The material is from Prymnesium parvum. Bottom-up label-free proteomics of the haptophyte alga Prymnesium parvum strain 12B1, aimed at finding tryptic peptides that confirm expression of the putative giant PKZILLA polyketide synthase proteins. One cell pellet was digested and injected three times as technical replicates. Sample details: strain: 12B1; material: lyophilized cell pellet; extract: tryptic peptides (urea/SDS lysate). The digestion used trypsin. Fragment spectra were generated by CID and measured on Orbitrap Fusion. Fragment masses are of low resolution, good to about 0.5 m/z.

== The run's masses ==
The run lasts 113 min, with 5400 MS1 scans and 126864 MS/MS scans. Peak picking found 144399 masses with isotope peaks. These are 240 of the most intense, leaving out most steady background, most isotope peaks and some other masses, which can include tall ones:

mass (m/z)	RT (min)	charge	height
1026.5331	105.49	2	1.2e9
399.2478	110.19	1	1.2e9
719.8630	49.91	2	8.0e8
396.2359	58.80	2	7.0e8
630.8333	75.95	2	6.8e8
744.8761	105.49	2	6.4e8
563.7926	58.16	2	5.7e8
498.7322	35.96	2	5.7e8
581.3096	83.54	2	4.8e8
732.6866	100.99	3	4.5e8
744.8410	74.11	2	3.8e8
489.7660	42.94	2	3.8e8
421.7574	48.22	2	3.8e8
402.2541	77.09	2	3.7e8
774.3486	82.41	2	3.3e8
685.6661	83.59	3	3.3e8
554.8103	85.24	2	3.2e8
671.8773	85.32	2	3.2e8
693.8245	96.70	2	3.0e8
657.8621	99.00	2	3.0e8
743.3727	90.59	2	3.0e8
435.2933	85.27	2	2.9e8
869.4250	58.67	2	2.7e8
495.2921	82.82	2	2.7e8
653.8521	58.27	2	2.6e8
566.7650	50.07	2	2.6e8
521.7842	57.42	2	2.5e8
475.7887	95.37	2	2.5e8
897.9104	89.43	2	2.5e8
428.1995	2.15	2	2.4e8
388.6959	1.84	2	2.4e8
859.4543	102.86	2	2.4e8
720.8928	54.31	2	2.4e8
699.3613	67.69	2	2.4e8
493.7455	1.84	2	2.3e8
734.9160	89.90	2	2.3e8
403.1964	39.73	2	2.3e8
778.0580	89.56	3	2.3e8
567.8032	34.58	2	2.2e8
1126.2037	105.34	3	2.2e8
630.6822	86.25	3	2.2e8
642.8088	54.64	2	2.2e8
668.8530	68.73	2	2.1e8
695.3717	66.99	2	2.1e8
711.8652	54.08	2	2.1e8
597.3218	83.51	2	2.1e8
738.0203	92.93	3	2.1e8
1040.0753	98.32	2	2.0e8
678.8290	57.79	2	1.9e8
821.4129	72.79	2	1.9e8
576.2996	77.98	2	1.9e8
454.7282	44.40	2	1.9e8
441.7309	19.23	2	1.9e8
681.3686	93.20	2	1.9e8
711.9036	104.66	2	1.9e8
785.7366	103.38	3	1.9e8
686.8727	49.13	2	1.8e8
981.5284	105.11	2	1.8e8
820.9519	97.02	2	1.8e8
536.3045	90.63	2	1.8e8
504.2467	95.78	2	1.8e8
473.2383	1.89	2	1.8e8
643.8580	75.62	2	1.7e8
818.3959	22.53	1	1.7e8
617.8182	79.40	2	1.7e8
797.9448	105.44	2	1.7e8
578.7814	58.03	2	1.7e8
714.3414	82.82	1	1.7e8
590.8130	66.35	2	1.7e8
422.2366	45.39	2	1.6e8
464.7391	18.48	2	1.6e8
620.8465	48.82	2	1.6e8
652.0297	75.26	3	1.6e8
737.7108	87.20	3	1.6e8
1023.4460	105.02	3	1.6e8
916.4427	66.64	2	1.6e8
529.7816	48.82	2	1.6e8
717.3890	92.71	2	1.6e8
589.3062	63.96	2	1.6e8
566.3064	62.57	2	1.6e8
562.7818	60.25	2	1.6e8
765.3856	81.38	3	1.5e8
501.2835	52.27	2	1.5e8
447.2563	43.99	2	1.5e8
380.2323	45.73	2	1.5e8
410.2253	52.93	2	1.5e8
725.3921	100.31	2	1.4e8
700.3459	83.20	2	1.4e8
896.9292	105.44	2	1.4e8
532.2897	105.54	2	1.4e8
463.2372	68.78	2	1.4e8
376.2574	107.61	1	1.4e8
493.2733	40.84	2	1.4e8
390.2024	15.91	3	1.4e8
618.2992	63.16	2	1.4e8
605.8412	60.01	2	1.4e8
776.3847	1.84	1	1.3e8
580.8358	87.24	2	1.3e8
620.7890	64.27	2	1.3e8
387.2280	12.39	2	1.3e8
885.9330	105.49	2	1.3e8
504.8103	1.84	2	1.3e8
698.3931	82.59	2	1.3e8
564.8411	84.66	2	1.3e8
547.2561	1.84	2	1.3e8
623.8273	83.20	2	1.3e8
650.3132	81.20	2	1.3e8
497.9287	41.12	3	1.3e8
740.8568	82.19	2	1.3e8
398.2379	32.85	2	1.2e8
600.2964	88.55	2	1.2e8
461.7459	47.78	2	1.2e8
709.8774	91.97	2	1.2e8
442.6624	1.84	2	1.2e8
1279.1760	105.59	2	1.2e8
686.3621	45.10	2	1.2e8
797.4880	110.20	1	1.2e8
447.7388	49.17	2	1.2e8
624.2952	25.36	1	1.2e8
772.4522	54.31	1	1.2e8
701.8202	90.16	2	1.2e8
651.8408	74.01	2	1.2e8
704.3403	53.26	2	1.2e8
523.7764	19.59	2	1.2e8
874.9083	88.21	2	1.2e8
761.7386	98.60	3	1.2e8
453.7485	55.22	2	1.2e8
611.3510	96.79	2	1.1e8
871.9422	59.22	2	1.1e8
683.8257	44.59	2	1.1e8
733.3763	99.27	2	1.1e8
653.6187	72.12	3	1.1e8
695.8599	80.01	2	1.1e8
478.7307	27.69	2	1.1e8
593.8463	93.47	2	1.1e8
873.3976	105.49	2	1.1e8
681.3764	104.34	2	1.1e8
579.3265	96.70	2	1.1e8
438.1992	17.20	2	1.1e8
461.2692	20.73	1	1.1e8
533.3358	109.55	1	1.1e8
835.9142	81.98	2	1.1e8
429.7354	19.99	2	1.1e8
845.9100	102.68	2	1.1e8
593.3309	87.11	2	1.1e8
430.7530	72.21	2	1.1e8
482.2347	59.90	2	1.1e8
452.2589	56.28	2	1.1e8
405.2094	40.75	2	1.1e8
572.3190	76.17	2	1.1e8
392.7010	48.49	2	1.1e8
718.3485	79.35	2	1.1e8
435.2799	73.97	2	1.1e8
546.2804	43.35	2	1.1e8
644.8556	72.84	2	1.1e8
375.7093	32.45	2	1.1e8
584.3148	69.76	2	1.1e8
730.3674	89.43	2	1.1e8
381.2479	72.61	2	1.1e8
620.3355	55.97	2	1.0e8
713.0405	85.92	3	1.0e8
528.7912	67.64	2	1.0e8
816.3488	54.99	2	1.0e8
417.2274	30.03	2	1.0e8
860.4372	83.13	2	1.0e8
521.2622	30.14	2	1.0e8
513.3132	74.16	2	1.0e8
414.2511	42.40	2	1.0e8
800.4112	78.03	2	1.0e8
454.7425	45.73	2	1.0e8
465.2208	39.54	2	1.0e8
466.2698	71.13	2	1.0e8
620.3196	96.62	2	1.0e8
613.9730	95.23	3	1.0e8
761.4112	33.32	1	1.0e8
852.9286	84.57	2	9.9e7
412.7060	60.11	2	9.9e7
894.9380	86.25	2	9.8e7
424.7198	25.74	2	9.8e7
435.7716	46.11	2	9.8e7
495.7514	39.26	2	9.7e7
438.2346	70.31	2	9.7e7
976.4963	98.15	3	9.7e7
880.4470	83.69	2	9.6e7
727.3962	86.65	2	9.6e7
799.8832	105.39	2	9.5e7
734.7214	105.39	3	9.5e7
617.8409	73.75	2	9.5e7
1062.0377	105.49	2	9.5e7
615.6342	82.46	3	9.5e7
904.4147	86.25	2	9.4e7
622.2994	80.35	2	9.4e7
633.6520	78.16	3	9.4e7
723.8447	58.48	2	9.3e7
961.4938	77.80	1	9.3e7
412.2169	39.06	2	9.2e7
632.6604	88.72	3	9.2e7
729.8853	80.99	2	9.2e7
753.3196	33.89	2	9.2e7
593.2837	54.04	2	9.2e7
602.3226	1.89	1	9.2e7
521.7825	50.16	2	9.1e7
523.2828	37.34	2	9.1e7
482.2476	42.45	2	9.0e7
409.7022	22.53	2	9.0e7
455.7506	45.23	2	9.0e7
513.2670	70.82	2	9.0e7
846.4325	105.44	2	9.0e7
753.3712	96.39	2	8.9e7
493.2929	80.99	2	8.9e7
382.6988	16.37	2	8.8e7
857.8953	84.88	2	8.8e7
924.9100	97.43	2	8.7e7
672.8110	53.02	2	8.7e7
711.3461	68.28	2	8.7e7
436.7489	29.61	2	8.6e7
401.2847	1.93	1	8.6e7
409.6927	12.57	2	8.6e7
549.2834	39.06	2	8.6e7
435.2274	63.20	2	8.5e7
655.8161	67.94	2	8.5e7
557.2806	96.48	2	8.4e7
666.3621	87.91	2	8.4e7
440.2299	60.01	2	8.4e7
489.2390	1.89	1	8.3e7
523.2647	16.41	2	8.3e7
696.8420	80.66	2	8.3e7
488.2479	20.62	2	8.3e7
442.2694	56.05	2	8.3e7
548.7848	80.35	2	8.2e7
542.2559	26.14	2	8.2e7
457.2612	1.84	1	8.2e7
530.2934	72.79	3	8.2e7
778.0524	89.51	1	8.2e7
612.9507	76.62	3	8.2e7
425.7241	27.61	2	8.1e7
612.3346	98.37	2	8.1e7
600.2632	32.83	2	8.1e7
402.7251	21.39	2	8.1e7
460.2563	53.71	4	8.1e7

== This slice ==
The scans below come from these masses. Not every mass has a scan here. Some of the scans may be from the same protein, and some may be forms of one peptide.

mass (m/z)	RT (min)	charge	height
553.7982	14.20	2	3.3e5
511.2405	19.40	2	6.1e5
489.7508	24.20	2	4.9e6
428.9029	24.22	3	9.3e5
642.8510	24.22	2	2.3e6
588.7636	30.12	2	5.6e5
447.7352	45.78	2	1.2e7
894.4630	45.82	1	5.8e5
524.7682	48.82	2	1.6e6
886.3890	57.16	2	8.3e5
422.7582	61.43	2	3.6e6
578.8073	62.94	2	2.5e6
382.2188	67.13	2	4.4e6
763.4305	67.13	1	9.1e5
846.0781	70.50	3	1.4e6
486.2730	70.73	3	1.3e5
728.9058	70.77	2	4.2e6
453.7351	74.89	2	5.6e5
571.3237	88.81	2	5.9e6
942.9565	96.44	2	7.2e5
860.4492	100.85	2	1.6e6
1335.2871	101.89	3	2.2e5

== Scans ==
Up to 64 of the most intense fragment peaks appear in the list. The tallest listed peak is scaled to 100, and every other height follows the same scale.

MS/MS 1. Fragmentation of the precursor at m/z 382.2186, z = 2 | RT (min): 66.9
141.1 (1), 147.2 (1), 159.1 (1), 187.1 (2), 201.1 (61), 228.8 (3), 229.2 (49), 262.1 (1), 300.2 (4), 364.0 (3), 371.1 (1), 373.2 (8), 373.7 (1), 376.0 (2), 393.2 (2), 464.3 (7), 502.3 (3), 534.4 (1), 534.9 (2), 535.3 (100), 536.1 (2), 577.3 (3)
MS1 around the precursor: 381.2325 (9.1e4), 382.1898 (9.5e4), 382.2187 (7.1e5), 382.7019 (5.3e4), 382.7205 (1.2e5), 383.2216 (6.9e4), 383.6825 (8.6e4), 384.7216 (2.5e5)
Sequences that fit:
- DIAAFVK (prob. 95%)
Assignments: a2 = 201.1 | b2 = 229.2 | b3 = 300.2 | b4 = 371.1 | precursor-H2O++ = 373.2 | y3 = 393.2 | y4 = 464.3 | y5 = 535.3

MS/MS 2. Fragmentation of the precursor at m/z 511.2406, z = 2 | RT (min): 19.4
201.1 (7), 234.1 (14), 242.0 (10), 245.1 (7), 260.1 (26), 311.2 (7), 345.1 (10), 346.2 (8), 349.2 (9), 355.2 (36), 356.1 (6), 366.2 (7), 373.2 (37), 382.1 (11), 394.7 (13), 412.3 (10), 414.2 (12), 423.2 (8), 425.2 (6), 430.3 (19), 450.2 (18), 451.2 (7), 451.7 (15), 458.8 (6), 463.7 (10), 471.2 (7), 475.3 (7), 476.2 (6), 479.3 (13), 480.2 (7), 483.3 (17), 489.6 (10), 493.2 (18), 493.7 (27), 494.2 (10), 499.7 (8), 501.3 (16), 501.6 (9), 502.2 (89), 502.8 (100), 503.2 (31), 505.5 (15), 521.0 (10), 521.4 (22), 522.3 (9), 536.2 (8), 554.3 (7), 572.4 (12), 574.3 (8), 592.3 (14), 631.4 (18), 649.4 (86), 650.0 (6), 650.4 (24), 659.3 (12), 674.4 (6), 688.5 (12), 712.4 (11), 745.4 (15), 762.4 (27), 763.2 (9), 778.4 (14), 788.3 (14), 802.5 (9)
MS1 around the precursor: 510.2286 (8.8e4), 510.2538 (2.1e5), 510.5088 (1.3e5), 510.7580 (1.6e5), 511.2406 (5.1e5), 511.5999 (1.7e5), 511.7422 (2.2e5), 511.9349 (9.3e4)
Sequences that fit:
- DGSLGAATDSK (prob. 99%)
Assignments: y2 = 234.1 | b3-H2O = 242.0 | b3 = 260.1 | a4 = 345.1 | y3 = 349.2 | b4-H2O = 355.2 | b4-H2O M+1 = 356.1 | b4 = 373.2 | b5-H2O = 412.3 | y9++ = 425.2 | b5 = 430.3 | y4 = 450.2 | y4 M+1 = 451.2 | b6-H2O = 483.3 | b6 = 501.3 | precursor-H2O++ = 502.2 | y5 = 521.4 | y5 M+1 = 522.3 | b7-H2O = 554.3 | b7 = 572.4 | y6-H2O = 574.3 | y6 = 592.3 | y7-H2O = 631.4 | y7 = 649.4 | y8 = 762.4 | y8 M+1 = 763.2 | b9 = 788.3

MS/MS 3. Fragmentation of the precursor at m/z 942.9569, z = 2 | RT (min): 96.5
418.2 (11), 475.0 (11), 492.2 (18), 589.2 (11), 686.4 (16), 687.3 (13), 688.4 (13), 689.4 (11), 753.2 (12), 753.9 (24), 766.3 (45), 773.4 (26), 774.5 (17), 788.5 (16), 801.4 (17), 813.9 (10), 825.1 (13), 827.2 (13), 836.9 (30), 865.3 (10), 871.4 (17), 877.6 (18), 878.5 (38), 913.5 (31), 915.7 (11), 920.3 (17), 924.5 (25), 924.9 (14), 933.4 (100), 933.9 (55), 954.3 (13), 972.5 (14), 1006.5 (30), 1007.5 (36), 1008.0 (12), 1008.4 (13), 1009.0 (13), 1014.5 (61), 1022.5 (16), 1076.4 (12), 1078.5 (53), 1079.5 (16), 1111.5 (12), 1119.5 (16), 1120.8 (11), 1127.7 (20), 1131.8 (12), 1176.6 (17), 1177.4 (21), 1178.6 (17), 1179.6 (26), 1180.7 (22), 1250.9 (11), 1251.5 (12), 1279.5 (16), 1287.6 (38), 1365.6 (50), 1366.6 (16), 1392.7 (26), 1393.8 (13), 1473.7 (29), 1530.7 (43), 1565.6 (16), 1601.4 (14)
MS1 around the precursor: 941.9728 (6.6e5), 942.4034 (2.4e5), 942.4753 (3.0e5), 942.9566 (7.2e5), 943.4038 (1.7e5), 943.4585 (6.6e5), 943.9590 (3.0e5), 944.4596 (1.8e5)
Sequences that fit:
- IVAAGGEC[Carbamidomethyl]LTFDEYALR (prob. 99%)
Assignments: y6 = 766.3 | y14++ = 801.4 | y15++ = 836.9 | b9 = 871.4 | y7 = 913.5 | precursor-H2O++ = 933.9 | b10 = 972.5 | y8 = 1014.5 | b11 = 1119.5 | y9 = 1127.7 | y10 = 1287.6 | y12 = 1473.7 | y13 = 1530.7

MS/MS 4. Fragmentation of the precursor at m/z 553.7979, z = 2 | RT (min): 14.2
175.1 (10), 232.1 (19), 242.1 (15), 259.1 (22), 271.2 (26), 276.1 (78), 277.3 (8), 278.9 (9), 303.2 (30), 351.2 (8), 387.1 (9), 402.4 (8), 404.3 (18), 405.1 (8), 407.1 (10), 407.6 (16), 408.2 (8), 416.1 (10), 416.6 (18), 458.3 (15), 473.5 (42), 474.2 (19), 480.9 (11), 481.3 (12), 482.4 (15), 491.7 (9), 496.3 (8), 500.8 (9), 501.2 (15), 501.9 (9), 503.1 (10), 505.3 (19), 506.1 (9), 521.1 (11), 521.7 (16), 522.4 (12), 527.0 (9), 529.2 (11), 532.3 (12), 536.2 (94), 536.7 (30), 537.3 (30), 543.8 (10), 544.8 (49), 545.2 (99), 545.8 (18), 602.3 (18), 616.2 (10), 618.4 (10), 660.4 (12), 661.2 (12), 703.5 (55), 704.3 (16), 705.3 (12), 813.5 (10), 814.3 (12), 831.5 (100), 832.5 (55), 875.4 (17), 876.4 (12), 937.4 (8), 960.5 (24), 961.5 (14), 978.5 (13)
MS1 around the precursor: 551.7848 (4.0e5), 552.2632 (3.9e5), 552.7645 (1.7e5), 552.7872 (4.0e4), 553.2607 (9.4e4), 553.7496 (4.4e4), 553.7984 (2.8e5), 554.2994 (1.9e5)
Sequences that fit:
- FQQTEAVRK (prob. 99%)
Assignments: b2-NH3 = 259.1 | b2 = 276.1 | y2 = 303.2 | b3-NH3 = 387.1 | y3 = 402.4 | b3 = 404.3 | y7++ = 416.6 | y4 = 473.5 | b4 = 505.3 | precursor-H2O++ = 545.2 | y5 = 602.3 | b5-H2O = 616.2 | y6 = 703.5 | y6 M+1 = 704.3 | y7-H2O = 813.5 | y7 = 831.5 | y7 M+1 = 832.5 | b8 = 960.5 | b8 M+1 = 961.5

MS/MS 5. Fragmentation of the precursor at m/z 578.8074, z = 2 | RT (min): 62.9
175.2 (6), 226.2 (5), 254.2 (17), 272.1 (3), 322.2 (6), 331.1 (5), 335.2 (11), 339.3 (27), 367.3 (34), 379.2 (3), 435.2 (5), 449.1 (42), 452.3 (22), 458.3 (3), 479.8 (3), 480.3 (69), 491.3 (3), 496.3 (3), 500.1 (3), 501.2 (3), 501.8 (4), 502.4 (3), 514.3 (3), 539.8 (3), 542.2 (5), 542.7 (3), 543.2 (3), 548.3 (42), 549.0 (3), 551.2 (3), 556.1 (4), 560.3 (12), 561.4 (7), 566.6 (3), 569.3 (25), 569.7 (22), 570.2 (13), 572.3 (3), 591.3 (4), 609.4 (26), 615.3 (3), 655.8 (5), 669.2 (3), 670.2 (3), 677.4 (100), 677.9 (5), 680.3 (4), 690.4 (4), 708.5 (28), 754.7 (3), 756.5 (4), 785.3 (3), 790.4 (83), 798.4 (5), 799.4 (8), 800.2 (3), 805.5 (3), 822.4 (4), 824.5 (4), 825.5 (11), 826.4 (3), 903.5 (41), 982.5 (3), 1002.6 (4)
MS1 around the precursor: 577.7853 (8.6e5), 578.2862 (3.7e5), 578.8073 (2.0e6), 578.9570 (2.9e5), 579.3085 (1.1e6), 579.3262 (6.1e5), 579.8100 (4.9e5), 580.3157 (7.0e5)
Sequences that fit:
- GPVLIEVNC[Carbamidomethyl]R (prob. 99%)
Assignments: y1 = 175.2 | a3 = 226.2 | b3 = 254.2 | y2 = 335.2 | a4 or y5++ = 339.3 | b4 = 367.3 | y3 = 449.1 | y7++ = 452.3 | b5 = 480.3 | y8++ = 501.8 | y4 = 548.3 | precursor-H2O++ = 569.7 | b6-H2O = 591.3 | b6 = 609.4 | y5 = 677.4 | b7-H2O = 690.4 | b7 = 708.5 | y6 = 790.4 | b8-NH3 = 805.5 | y7 = 903.5 | b9 = 982.5 | y8 = 1002.6

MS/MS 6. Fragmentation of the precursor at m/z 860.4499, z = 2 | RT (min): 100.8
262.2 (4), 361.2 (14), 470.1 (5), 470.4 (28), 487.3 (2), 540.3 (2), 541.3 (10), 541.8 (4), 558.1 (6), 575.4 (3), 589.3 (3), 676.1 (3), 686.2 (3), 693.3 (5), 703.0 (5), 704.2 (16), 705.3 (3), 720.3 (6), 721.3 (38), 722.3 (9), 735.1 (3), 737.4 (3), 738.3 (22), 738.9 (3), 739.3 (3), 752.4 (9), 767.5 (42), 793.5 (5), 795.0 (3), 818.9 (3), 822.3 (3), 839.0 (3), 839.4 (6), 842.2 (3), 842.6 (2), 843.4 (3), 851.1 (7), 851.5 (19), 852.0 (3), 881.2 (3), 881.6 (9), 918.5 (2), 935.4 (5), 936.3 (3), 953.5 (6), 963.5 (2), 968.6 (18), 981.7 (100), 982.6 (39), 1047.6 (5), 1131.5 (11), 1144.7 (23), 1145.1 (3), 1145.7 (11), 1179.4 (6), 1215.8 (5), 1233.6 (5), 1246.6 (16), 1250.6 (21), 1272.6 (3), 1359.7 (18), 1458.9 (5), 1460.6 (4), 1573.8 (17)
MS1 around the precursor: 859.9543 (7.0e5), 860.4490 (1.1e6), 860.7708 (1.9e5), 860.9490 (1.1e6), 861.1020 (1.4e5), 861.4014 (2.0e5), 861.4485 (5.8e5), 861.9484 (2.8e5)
Sequences that fit:
- NFVLDYSNPEAPILK (prob. 99%)
Assignments: b2 = 262.2 | b3 = 361.2 | y4 = 470.4 | y5 = 541.3 | b5 = 589.3 | b6 = 752.4 | y7 = 767.5 | b7-NH3 = 822.3 | b7 = 839.4 | precursor-H2O++ = 851.5 | y8 = 881.6 | b8-H2O = 935.4 | b8-H2O M+1 = 936.3 | b8 = 953.5 | y9 = 968.6 | y10 = 1131.5 | b10 = 1179.4 | b11-NH3 = 1233.6 | y11 = 1246.6 | b11 = 1250.6 | y12 = 1359.7 | y13 = 1458.9 | b13 = 1460.6 | b14 = 1573.8

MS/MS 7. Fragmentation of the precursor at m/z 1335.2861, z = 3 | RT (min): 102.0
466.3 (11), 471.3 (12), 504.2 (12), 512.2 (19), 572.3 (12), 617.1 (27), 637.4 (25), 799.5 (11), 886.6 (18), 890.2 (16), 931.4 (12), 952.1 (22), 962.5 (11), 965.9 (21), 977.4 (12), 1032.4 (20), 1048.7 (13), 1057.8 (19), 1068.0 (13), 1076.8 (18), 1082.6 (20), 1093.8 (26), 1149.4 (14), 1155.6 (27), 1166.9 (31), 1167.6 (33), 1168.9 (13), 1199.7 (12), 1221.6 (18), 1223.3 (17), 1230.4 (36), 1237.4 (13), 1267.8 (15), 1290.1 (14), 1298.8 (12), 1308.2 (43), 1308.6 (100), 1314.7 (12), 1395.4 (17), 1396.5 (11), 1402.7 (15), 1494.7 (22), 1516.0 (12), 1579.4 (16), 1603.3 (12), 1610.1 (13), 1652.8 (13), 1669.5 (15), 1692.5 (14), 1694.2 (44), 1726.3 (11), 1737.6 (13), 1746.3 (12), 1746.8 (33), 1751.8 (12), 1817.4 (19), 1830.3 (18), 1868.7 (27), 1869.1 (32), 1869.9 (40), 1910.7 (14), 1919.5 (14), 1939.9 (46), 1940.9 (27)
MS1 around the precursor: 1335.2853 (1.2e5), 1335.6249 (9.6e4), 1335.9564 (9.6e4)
Sequences that fit:
- AQVAAAGPGYEPSPPNSVFVSPQGDALSPSFSDSAPDTER with an M+1 precursor (prob. 90%)
Assignments: b6 = 512.2 | y5 = 617.1 | b10 = 886.6 | y8 = 890.2 | y9 = 977.4 | y20++ = 1032.4 | y22++ = 1155.6 | b13 = 1199.7 | y12 = 1308.6 | y13 = 1395.4 | y13 M+1 = 1396.5 | y27++ = 1402.7 | y29++ = 1494.7 | y32++ = 1669.5 | b35++ = 1694.2 | y34++ = 1746.8 | y17 = 1751.8 | y36++ = 1817.4 | b20 = 1939.9 | b20 M+1 = 1940.9

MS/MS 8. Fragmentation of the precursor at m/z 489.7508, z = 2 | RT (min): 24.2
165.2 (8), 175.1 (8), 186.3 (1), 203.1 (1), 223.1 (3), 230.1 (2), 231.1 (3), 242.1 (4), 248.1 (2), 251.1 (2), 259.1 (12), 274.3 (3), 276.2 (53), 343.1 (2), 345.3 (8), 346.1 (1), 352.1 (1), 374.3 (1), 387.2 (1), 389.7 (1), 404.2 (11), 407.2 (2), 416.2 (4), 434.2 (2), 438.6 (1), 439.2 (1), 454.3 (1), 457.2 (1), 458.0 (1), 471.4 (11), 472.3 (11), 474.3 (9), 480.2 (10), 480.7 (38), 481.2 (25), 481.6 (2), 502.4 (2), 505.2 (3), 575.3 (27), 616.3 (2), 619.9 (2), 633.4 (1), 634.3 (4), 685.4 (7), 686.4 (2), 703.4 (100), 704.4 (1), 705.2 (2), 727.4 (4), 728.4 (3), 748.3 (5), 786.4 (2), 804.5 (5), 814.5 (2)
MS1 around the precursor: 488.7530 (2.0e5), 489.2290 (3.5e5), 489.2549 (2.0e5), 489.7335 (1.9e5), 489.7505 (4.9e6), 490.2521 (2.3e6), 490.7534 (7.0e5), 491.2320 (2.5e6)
Compared with scan 4, the neutral mass is about 128.09 Da lighter. Shared peaks include scan 4's b2, b3 and b4. Moved by the same mass: that scan's y2 to 175.1 (y1 here), y3 to 274.3 (y2 here), y4 to 345.3 (y3 here), y5 to 474.3 (y4 here), y6 to 575.3 (y5 here).
Sequences that fit:
- FQQTEAVR (prob. 99%)
Assignments: y1 = 175.1 | a2 = 248.1 | b2-NH3 = 259.1 | y2 = 274.3 | b2 = 276.2 | y3 = 345.3 | b3 = 404.2 | y7++ = 416.2 | y4 = 474.3 | precursor-H2O++ = 480.7 | b4 = 505.2 | y5 = 575.3 | b5 = 634.3 | y6-H2O = 685.4 | y6 = 703.4 | y6 M+1 = 704.4 | b7 = 804.5 | y7-NH3 = 814.5

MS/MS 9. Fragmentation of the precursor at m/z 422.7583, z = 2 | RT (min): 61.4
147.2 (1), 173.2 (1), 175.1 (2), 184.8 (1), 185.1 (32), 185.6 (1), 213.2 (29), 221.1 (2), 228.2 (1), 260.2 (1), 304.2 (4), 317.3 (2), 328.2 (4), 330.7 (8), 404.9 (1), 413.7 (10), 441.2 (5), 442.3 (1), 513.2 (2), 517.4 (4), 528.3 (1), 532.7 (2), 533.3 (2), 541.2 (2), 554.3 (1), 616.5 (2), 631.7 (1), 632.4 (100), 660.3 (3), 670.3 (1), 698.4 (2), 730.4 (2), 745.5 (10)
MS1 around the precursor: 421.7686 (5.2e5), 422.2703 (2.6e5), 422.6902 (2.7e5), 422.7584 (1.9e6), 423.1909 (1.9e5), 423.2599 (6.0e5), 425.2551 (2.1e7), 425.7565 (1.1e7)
Sequences that fit:
- VLDSLGIK (prob. 99%)
Assignments: a2 = 185.1 | b2 = 213.2 | b3 = 328.2 | precursor-H2O++ = 413.7 | y5 = 517.4 | y6 = 632.4 | y7 = 745.5

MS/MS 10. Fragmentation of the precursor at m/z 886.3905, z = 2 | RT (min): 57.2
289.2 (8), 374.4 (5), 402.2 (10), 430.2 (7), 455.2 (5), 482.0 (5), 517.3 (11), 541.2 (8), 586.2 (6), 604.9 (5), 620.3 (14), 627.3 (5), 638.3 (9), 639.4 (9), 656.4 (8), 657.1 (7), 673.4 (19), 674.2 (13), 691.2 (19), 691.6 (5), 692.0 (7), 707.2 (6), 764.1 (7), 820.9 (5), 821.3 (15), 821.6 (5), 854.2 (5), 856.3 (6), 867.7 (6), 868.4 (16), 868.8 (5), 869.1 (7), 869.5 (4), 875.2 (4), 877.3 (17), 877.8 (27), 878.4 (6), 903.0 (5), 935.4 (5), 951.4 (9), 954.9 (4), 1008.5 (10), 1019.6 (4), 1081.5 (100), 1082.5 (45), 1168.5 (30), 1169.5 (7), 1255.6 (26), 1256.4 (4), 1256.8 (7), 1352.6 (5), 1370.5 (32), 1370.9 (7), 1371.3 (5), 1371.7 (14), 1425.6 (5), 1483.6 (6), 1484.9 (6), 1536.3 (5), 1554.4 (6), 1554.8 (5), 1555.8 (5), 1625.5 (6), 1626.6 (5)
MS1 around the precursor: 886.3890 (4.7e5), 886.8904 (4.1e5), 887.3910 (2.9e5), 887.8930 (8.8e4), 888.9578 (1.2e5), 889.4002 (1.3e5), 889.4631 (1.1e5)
Sequences that fit:
- SSNIDSSPYGGSC[Carbamidomethyl]LEAK (prob. 99%)
Assignments: b3 = 289.2 | a4 = 374.4 | b4 = 402.2 | b5 = 517.3 | y10++ = 541.2 | b6-H2O = 586.2 | y5 = 620.3 | b7-H2O = 673.4 | b7 = 691.2 | y8 = 821.3 | precursor-H2O++ = 877.3 | b9 = 951.4 | b10 = 1008.5 | y10 = 1081.5 | y10 M+1 = 1082.5 | y11 = 1168.5 | y11 M+1 = 1169.5 | y12 = 1255.6 | y13-H2O = 1352.6 | y13 = 1370.5 | b14 = 1425.6 | y14 = 1483.6 | b15 = 1554.8 | b15 M+1 = 1555.8

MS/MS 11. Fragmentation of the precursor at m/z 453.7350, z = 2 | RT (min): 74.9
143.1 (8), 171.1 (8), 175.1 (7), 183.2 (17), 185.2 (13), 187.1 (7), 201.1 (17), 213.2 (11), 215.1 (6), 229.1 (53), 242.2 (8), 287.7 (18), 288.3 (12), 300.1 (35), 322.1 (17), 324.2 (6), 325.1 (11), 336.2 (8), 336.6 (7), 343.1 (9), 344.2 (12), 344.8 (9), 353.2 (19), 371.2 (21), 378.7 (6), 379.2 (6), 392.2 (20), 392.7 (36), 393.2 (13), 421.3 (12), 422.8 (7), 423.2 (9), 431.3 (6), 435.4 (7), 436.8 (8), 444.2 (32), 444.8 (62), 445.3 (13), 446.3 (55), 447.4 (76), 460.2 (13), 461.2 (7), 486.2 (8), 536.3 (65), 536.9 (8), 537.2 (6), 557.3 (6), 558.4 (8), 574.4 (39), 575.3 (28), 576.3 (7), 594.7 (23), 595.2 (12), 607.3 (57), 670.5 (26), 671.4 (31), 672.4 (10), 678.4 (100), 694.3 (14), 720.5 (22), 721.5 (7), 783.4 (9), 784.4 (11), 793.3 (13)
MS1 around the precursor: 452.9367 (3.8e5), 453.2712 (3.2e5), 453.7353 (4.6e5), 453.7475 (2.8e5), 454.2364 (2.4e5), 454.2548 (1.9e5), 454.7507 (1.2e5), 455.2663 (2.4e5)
Sequences that fit:
- LDAADVFR (prob. 99%)
Assignments: y1 = 175.1 | a2 = 201.1 | b2 = 229.1 | b3 = 300.1 | y2 = 322.1 | b4-H2O = 353.2 | b4 = 371.2 | y3 = 421.3 | precursor-H2O++ = 444.8 | b5 = 486.2 | y4 = 536.3 | a6 = 557.3 | y5 = 607.3 | y6 = 678.4 | y7 = 793.3

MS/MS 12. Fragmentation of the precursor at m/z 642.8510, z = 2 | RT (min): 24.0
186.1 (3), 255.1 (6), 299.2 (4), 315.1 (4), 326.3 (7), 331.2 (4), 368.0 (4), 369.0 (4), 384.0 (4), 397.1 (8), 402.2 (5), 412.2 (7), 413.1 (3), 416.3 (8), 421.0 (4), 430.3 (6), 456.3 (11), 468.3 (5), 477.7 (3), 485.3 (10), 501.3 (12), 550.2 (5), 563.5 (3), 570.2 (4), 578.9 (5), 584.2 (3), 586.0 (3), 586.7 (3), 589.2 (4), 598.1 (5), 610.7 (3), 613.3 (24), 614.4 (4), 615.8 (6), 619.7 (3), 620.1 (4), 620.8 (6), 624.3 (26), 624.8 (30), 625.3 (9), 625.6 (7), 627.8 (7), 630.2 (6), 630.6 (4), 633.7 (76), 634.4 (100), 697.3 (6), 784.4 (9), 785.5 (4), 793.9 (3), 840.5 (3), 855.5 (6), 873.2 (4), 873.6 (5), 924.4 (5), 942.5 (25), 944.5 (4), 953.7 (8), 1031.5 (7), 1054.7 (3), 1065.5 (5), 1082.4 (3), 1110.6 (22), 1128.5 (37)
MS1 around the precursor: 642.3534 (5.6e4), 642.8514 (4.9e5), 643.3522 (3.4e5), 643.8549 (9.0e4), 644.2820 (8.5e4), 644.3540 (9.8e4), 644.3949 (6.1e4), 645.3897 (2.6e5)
Sequences that fit:
- RPSASVVSASPAR (prob. 99%)
Assignments: y3-NH3 = 326.3 | y4 = 430.3 | y5 = 501.3 | precursor-H2O++ = 633.7 | b8 = 784.4 | b8 M+1 = 785.5 | y9 = 873.6 | b10-H2O = 924.4 | b10 = 942.5 | y10 = 944.5 | y11 = 1031.5 | b12 = 1110.6 | y12 = 1128.5

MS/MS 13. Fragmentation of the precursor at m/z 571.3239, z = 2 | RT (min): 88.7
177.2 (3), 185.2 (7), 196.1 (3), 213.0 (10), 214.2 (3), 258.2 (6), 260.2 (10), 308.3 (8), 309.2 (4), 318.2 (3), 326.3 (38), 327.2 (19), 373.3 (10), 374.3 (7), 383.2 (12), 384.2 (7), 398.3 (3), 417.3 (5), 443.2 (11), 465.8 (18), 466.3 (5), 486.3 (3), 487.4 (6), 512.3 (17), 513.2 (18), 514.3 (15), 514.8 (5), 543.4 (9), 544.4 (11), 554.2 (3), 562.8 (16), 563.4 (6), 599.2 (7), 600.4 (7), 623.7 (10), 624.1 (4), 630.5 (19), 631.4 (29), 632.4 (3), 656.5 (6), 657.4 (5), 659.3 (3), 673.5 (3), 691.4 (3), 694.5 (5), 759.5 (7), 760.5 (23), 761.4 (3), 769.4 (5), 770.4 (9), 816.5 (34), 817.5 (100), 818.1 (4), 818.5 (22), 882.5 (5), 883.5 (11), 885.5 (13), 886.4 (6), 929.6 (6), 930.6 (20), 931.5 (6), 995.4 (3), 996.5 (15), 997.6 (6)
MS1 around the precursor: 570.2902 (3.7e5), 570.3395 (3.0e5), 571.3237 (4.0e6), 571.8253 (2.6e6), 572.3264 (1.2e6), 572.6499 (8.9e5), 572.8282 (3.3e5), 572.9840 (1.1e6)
Sequences that fit:
- DPLGESGLLLK (prob. 99%)
Assignments: a2 = 185.2 | b2 = 213.0 | y2 = 260.2 | b3-H2O = 308.3 | b3 = 326.3 | y3 = 373.3 | b4 = 383.2 | y4 = 486.3 | b5 = 512.3 | y5 = 543.4 | b6 = 599.2 | y6 = 630.5 | b7 = 656.5 | y7 = 759.5 | b8 = 769.4 | y8 = 816.5 | b9 = 882.5 | y9 = 929.6 | b10 = 995.4

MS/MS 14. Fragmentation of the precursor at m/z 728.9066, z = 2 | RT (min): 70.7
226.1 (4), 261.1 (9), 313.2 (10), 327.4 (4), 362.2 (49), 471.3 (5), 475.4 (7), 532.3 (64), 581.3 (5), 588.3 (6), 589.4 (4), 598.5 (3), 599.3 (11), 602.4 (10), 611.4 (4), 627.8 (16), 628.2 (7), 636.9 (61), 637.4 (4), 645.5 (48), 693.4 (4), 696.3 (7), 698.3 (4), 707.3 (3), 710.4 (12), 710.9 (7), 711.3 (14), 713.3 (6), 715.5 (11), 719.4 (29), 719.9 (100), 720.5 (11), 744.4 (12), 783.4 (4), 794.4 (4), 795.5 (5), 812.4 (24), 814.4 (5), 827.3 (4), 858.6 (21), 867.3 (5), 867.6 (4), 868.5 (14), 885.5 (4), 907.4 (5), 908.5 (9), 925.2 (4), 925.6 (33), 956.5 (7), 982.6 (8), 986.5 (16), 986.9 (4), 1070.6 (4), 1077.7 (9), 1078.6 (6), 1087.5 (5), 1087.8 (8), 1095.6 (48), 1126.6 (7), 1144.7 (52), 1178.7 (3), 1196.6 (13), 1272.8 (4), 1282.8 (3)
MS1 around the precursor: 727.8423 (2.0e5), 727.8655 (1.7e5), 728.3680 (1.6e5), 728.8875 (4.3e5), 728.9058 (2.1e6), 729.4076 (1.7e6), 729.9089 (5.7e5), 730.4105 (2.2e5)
Sequences that fit:
- ALQGTQNVLGLTNK (prob. 99%)
Assignments: y2 = 261.1 | b3 = 313.2 | y3 = 362.2 | b5 = 471.3 | y4 = 475.4 | y5 = 532.3 | b6-H2O = 581.3 | b6 = 599.3 | y12-H2O++ = 627.8 | y12++ = 636.9 | y6 = 645.5 | y13++ = 693.4 | b7-NH3 = 696.3 | b7 = 713.3 | precursor-H2O++ = 719.9 | y7 = 744.4 | b8-H2O = 794.4 | b8-NH3 = 795.5 | b8 = 812.4 | y8 = 858.6 | b9-NH3 = 908.5 | b9 = 925.6 | b10 = 982.6 | y9 = 986.5 | y10-NH3 = 1070.6 | b11-H2O = 1077.7 | b11 = 1095.6 | y11-H2O = 1126.6 | y11 = 1144.7 | b12-H2O = 1178.7 | b12 = 1196.6 | y12 = 1272.8 | a13 = 1282.8

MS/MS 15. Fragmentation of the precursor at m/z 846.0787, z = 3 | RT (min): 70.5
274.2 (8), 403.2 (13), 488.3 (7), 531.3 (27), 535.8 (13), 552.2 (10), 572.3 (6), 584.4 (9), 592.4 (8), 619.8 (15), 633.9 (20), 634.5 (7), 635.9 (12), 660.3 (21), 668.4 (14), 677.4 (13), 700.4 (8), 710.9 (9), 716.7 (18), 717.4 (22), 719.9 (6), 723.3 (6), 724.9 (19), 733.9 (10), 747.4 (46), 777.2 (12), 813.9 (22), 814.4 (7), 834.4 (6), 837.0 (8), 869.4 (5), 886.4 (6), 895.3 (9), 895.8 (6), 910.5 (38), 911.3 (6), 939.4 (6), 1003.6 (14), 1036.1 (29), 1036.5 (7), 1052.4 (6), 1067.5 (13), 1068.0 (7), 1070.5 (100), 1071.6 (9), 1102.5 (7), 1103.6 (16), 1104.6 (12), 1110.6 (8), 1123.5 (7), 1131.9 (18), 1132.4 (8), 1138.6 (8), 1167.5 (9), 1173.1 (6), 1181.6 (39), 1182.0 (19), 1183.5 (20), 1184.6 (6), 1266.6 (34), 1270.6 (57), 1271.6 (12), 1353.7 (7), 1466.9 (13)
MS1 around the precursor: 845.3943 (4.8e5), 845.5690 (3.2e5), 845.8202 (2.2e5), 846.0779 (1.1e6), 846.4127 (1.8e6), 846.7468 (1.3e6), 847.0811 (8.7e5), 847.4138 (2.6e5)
Sequences that fit:
- AVVKPVEGAGSDGVSIC[Carbamidomethyl]YSEQEVR (prob. 99%)
Assignments: y2 = 274.2 | y3 = 403.2 | y4 = 531.3 | y8++ = 535.8 | b13++ = 584.4 | y9++ = 592.4 | b14++ = 633.9 | y10++ = 635.9 | y5 = 660.3 | b15-H2O++ = 668.4 | b15++ = 677.4 | b7 = 723.3 | b16-H2O++ = 724.9 | b16++ = 733.9 | y6 = 747.4 | b17++ = 813.9 | b18-H2O++ = 886.4 | b18++ = 895.3 | y7 = 910.5 | b20++ = 1003.6 | y8-H2O = 1052.4 | b21++ = 1067.5 | y8 = 1070.5 | y8 M+1 = 1071.6 | b12 = 1110.6 | b22++ = 1131.9 | b13 = 1167.5 | b23++ = 1181.6 | y9 = 1183.5 | y9 M+1 = 1184.6 | b14 = 1266.6 | y10 = 1270.6 | y10 M+1 = 1271.6 | b15 = 1353.7 | b16 = 1466.9

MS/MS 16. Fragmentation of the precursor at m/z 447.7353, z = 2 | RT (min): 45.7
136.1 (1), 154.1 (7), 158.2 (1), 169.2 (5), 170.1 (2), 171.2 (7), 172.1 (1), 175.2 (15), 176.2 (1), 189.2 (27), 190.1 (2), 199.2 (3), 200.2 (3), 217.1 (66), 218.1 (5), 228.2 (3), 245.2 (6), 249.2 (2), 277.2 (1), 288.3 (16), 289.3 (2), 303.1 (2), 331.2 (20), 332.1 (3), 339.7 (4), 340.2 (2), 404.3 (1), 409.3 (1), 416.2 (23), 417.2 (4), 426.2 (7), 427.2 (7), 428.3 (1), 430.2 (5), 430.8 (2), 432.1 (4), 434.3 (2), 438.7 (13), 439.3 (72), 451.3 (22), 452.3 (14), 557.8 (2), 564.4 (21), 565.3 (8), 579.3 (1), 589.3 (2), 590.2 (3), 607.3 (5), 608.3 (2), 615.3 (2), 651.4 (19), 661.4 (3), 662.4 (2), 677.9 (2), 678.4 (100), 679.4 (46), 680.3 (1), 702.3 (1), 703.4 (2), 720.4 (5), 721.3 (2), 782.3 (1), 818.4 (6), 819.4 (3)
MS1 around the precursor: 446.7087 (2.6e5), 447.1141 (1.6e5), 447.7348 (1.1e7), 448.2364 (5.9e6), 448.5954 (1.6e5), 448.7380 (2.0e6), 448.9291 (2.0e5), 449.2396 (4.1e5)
Sequences that fit:
- SENLYLR (prob. 99%)
Assignments: y1 = 175.2 | a2 = 189.2 | b2-H2O = 199.2 | b2 = 217.1 | y2 = 288.3 | b3 = 331.2 | y5++ = 339.7 | a4 = 416.2 | b4-H2O = 426.2 | b4-NH3 = 427.2 | b4-NH3 M+1 = 428.3 | y3-NH3 = 434.3 | precursor-H2O++ = 438.7 | y3 = 451.3 | y4 = 564.4 | y4 M+1 = 565.3 | b5-NH3 = 590.2 | b5 = 607.3 | b5 M+1 = 608.3 | y5-NH3 = 661.4 | y5-NH3 M+1 = 662.4 | y5 = 678.4 | y5 M+1 = 679.4 | b6-NH3 = 703.4 | b6 = 720.4 | b6 M+1 = 721.3

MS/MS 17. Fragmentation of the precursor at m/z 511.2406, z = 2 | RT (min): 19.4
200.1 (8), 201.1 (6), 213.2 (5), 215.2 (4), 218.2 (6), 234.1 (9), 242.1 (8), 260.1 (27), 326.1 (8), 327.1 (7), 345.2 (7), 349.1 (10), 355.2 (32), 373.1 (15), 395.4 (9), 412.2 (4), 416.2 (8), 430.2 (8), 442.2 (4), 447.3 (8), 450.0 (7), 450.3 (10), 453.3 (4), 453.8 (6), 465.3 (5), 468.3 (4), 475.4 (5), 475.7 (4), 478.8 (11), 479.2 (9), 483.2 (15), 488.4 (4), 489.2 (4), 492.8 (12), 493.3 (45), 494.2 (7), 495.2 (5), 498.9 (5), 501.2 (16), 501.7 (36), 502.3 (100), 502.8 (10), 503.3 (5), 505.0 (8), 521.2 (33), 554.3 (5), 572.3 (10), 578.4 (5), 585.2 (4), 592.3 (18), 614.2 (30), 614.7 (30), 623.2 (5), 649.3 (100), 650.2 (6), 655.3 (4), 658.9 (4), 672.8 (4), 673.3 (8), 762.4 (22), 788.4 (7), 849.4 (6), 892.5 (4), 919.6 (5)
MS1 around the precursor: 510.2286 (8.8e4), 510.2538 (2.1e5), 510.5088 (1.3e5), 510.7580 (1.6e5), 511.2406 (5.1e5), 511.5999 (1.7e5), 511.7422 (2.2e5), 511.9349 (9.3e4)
The same precursor as scan 2 and at about the same time. Recurring here: scan 2's b9, y2, y3, y4, y5, y6, y7 and y8.
Sequences that fit:
- DGSLGAATDSK (prob. 99%)
Assignments: y2 = 234.1 | b3-H2O = 242.1 | b3 = 260.1 | a4 = 345.2 | y3 = 349.1 | b4-H2O = 355.2 | b4 = 373.1 | b5-H2O = 412.2 | y9-H2O++ = 416.2 | b5 = 430.2 | y4 = 450.3 | y10++ = 453.8 | b6-H2O = 483.2 | b6 = 501.2 | precursor-H2O++ = 502.3 | y5 = 521.2 | b7-H2O = 554.3 | b7 = 572.3 | y6 = 592.3 | y7 = 649.3 | y7 M+1 = 650.2 | b8-H2O = 655.3 | b8 = 673.3 | y8 = 762.4 | b9 = 788.4 | y9 = 849.4

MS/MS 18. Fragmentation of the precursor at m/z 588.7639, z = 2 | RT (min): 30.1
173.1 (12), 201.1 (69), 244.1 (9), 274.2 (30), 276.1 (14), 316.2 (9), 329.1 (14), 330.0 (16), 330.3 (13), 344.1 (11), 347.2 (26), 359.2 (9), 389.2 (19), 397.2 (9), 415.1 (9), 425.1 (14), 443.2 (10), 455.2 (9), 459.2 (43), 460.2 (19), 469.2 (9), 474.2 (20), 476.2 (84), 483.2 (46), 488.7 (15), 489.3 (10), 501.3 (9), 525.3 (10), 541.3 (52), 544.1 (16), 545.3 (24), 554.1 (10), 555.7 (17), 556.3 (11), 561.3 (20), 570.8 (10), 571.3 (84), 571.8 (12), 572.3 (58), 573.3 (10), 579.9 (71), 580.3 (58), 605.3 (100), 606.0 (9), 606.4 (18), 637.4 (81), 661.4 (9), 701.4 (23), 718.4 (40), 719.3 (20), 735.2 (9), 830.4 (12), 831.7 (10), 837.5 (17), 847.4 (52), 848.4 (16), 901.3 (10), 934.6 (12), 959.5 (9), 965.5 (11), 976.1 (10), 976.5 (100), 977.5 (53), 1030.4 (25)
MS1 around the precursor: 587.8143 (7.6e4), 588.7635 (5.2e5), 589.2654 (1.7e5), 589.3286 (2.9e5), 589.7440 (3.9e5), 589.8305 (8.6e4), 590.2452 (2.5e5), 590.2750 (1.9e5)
Sequences that fit:
- AEEEIEEAEK (prob. 98%)
Assignments: a2 = 173.1 | b2 = 201.1 | y2 = 276.1 | y3 = 347.2 | b4 = 459.2 | y4 = 476.2 | y8++ = 488.7 | precursor-H2O++ = 579.9 | y5 = 605.3 | b6 or y6-NH3 = 701.4 | y6 = 718.4 | y6 M+1 = 719.3 | b7 = 830.4 | y7 = 847.4 | y7 M+1 = 848.4 | b8 = 901.3 | y8-NH3 = 959.5 | y8 = 976.5 | y8 M+1 = 977.5 | b9 = 1030.4

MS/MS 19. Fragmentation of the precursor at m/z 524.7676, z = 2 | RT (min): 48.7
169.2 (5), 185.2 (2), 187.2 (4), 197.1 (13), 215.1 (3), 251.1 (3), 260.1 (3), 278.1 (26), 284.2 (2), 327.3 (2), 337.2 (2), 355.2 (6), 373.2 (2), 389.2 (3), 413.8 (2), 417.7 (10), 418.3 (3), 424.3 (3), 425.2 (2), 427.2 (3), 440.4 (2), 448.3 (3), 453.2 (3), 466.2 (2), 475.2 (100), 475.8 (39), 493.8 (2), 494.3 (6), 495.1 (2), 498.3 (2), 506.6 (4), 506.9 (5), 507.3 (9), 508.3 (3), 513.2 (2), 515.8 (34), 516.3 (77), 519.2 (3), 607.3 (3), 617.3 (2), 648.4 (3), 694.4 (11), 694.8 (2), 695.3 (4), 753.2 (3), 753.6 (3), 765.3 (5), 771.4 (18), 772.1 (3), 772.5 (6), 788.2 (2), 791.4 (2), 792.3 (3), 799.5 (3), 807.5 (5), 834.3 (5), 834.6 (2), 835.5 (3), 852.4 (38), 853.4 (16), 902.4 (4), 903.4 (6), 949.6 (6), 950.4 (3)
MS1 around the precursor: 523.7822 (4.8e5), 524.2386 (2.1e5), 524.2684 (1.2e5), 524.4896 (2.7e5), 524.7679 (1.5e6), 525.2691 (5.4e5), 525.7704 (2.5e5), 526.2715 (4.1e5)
Sequences that fit:
- VPSASLSEMK (prob. 99%)
Assignments: a2 = 169.2 | b2 = 197.1 | y2 = 278.1 | b3 = 284.2 | b4-H2O = 337.2 | b4 = 355.2 | y3-H2O = 389.2 | y8-H2O++ = 417.7 | b5-H2O = 424.3 | y9++ = 475.2 | y4 = 494.3 | y4 M+1 = 495.1 | precursor-H2O++ = 515.8 | y5 = 607.3 | y6 = 694.4 | y7 = 765.3 | b8 = 771.4 | y8 = 852.4 | y8 M+1 = 853.4 | b9 = 902.4 | y9 = 949.6

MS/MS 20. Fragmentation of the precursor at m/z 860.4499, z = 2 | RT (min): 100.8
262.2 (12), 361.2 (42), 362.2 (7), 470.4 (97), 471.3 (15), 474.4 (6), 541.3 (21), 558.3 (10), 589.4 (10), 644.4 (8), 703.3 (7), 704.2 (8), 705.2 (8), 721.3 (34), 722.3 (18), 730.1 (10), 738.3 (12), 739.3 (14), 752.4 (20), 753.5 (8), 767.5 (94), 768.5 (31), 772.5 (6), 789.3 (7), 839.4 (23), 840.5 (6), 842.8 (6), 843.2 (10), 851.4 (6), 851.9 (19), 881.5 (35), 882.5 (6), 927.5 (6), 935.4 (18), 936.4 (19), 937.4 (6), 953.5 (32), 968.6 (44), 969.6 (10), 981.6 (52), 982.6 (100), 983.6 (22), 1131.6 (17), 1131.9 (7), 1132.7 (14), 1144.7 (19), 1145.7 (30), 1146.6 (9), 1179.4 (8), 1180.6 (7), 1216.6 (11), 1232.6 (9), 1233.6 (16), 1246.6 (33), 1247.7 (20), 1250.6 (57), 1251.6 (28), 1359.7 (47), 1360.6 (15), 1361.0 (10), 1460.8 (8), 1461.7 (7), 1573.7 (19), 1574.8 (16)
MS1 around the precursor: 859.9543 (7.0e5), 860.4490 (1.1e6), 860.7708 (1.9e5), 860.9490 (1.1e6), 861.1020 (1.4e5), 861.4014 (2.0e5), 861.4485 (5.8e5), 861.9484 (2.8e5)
The same precursor as scan 6 and at about the same time. Recurring here: scan 6's y4, y5, y7, y8, y9, y10, y11 and y12.
Sequences that fit:
- NFVLDYSNPEAPILK (prob. 99%)
Assignments: b2 = 262.2 | b3 = 361.2 | b3 M+1 = 362.2 | y4 = 470.4 | y4 M+1 = 471.3 | b4 = 474.4 | y5 = 541.3 | b5 = 589.4 | y13++ = 730.1 | b6 = 752.4 | b6 M+1 = 753.5 | y7 = 767.5 | y7 M+1 = 768.5 | b7 = 839.4 | b7 M+1 = 840.5 | precursor-H2O++ = 851.4 | y8 = 881.5 | y8 M+1 = 882.5 | b8-H2O = 935.4 | b8-NH3 = 936.4 | b8-NH3 M+1 = 937.4 | b8 = 953.5 | y9 = 968.6 | y9 M+1 = 969.6 | y10 = 1131.6 | b11-H2O = 1232.6 | b11-NH3 = 1233.6 | y11 = 1246.6 | y11 M+1 = 1247.7 | b11 = 1250.6 | b11 M+1 = 1251.6 | y12 = 1359.7 | y12 M+1 = 1360.6 | b13 = 1460.8 | b13 M+1 = 1461.7 | b14 = 1573.7 | b14 M+1 = 1574.8

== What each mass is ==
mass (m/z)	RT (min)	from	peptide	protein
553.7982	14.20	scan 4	FQQTEAVRK	ATP-grasp domain-containing protein (A0AB34JRC0)
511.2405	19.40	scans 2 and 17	DGSLGAATDSK	6-phosphogluconolactonase (A0AB34K882)
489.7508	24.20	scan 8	FQQTEAVR	ATP-grasp domain-containing protein (A0AB34JRC0)
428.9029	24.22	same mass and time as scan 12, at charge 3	RPSASVVSASPAR	ATP-grasp domain-containing protein (A0AB34JRC0)
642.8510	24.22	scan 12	RPSASVVSASPAR	ATP-grasp domain-containing protein (A0AB34JRC0)
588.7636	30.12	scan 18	AEEEIEEAEK	Polycystin cation channel PKD1/PKD2 domain-containing protein (A0AB34IFE0)
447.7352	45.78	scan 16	SENLYLR	Large ribosomal subunit protein uL15/eL18 domain-containing protein (A0AB34J2N5)
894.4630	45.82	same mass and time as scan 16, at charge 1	SENLYLR	Large ribosomal subunit protein uL15/eL18 domain-containing protein (A0AB34J2N5)
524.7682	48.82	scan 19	VPSASLSEMK	ATP-grasp domain-containing protein (A0AB34JRC0)
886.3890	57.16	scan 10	SSNIDSSPYGGSC[Carbamidomethyl]LEAK	Polycystin cation channel PKD1/PKD2 domain-containing protein (A0AB34IFE0)
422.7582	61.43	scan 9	VLDSLGIK	ATP-grasp domain-containing protein (A0AB34JRC0)
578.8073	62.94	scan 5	GPVLIEVNC[Carbamidomethyl]R	ATP-grasp domain-containing protein (A0AB34JRC0)
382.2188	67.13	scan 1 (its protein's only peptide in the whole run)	DIAAFVK	Dynein light chain (A0AB34J5B2) (rests on one peptide)
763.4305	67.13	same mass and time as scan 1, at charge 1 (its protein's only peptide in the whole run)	DIAAFVK	Dynein light chain (A0AB34J5B2) (rests on one peptide)
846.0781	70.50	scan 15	AVVKPVEGAGSDGVSIC[Carbamidomethyl]YSEQEVR	ATP-grasp domain-containing protein (A0AB34JRC0)
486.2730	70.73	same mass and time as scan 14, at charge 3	ALQGTQNVLGLTNK	ATP-grasp domain-containing protein (A0AB34JRC0)
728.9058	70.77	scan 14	ALQGTQNVLGLTNK	ATP-grasp domain-containing protein (A0AB34JRC0)
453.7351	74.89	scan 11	LDAADVFR	Myosin motor domain-containing protein (A0AB34IR19)
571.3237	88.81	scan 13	DPLGESGLLLK	Large ribosomal subunit protein uL15/eL18 domain-containing protein (A0AB34J2N5)
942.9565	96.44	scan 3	IVAAGGEC[Carbamidomethyl]LTFDEYALR	Large ribosomal subunit protein uL15/eL18 domain-containing protein (A0AB34J2N5)
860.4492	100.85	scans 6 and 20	NFVLDYSNPEAPILK	6-phosphogluconolactonase (A0AB34K882)
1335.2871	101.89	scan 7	AQVAAAGPGYEPSPPNSVFVSPQGDALSPSFSDSAPDTER with an M+1 precursor	Myosin motor domain-containing protein (A0AB34IR19)

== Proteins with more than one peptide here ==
- Scans 2, 6, 17 and 20: 2 peptides of 6-phosphogluconolactonase (AB1Y20_000042, A0AB34K882). These scans cover residues 125-135 and 312-326 of its 368 residues.
- Scans 3, 13 and 16: 3 peptides of Large ribosomal subunit protein uL15/eL18 domain-containing protein (AB1Y20_005799, A0AB34J2N5). These scans cover residues 23-29 and 116-143 of its 190 residues.
- Scans 4, 5, 8, 9, 12, 14, 15 and 19: 8 peptides of ATP-grasp domain-containing protein (AB1Y20_018302, A0AB34JRC0). These scans cover residues 53-65, 280-288, 319-342, 347-360, 428-435, 449-458 and 597-606 of its 613 residues.
- Scans 7 and 11: 2 peptides of Myosin motor domain-containing protein (AB1Y20_008631, A0AB34IR19). These scans cover residues 1392-1431 and 1490-1497 of its 1731 residues.
- Scans 10 and 18: 2 peptides of Polycystin cation channel PKD1/PKD2 domain-containing protein (AB1Y20_014148, A0AB34IFE0). These scans cover residues 3-12 and 146-162 of its 799 residues.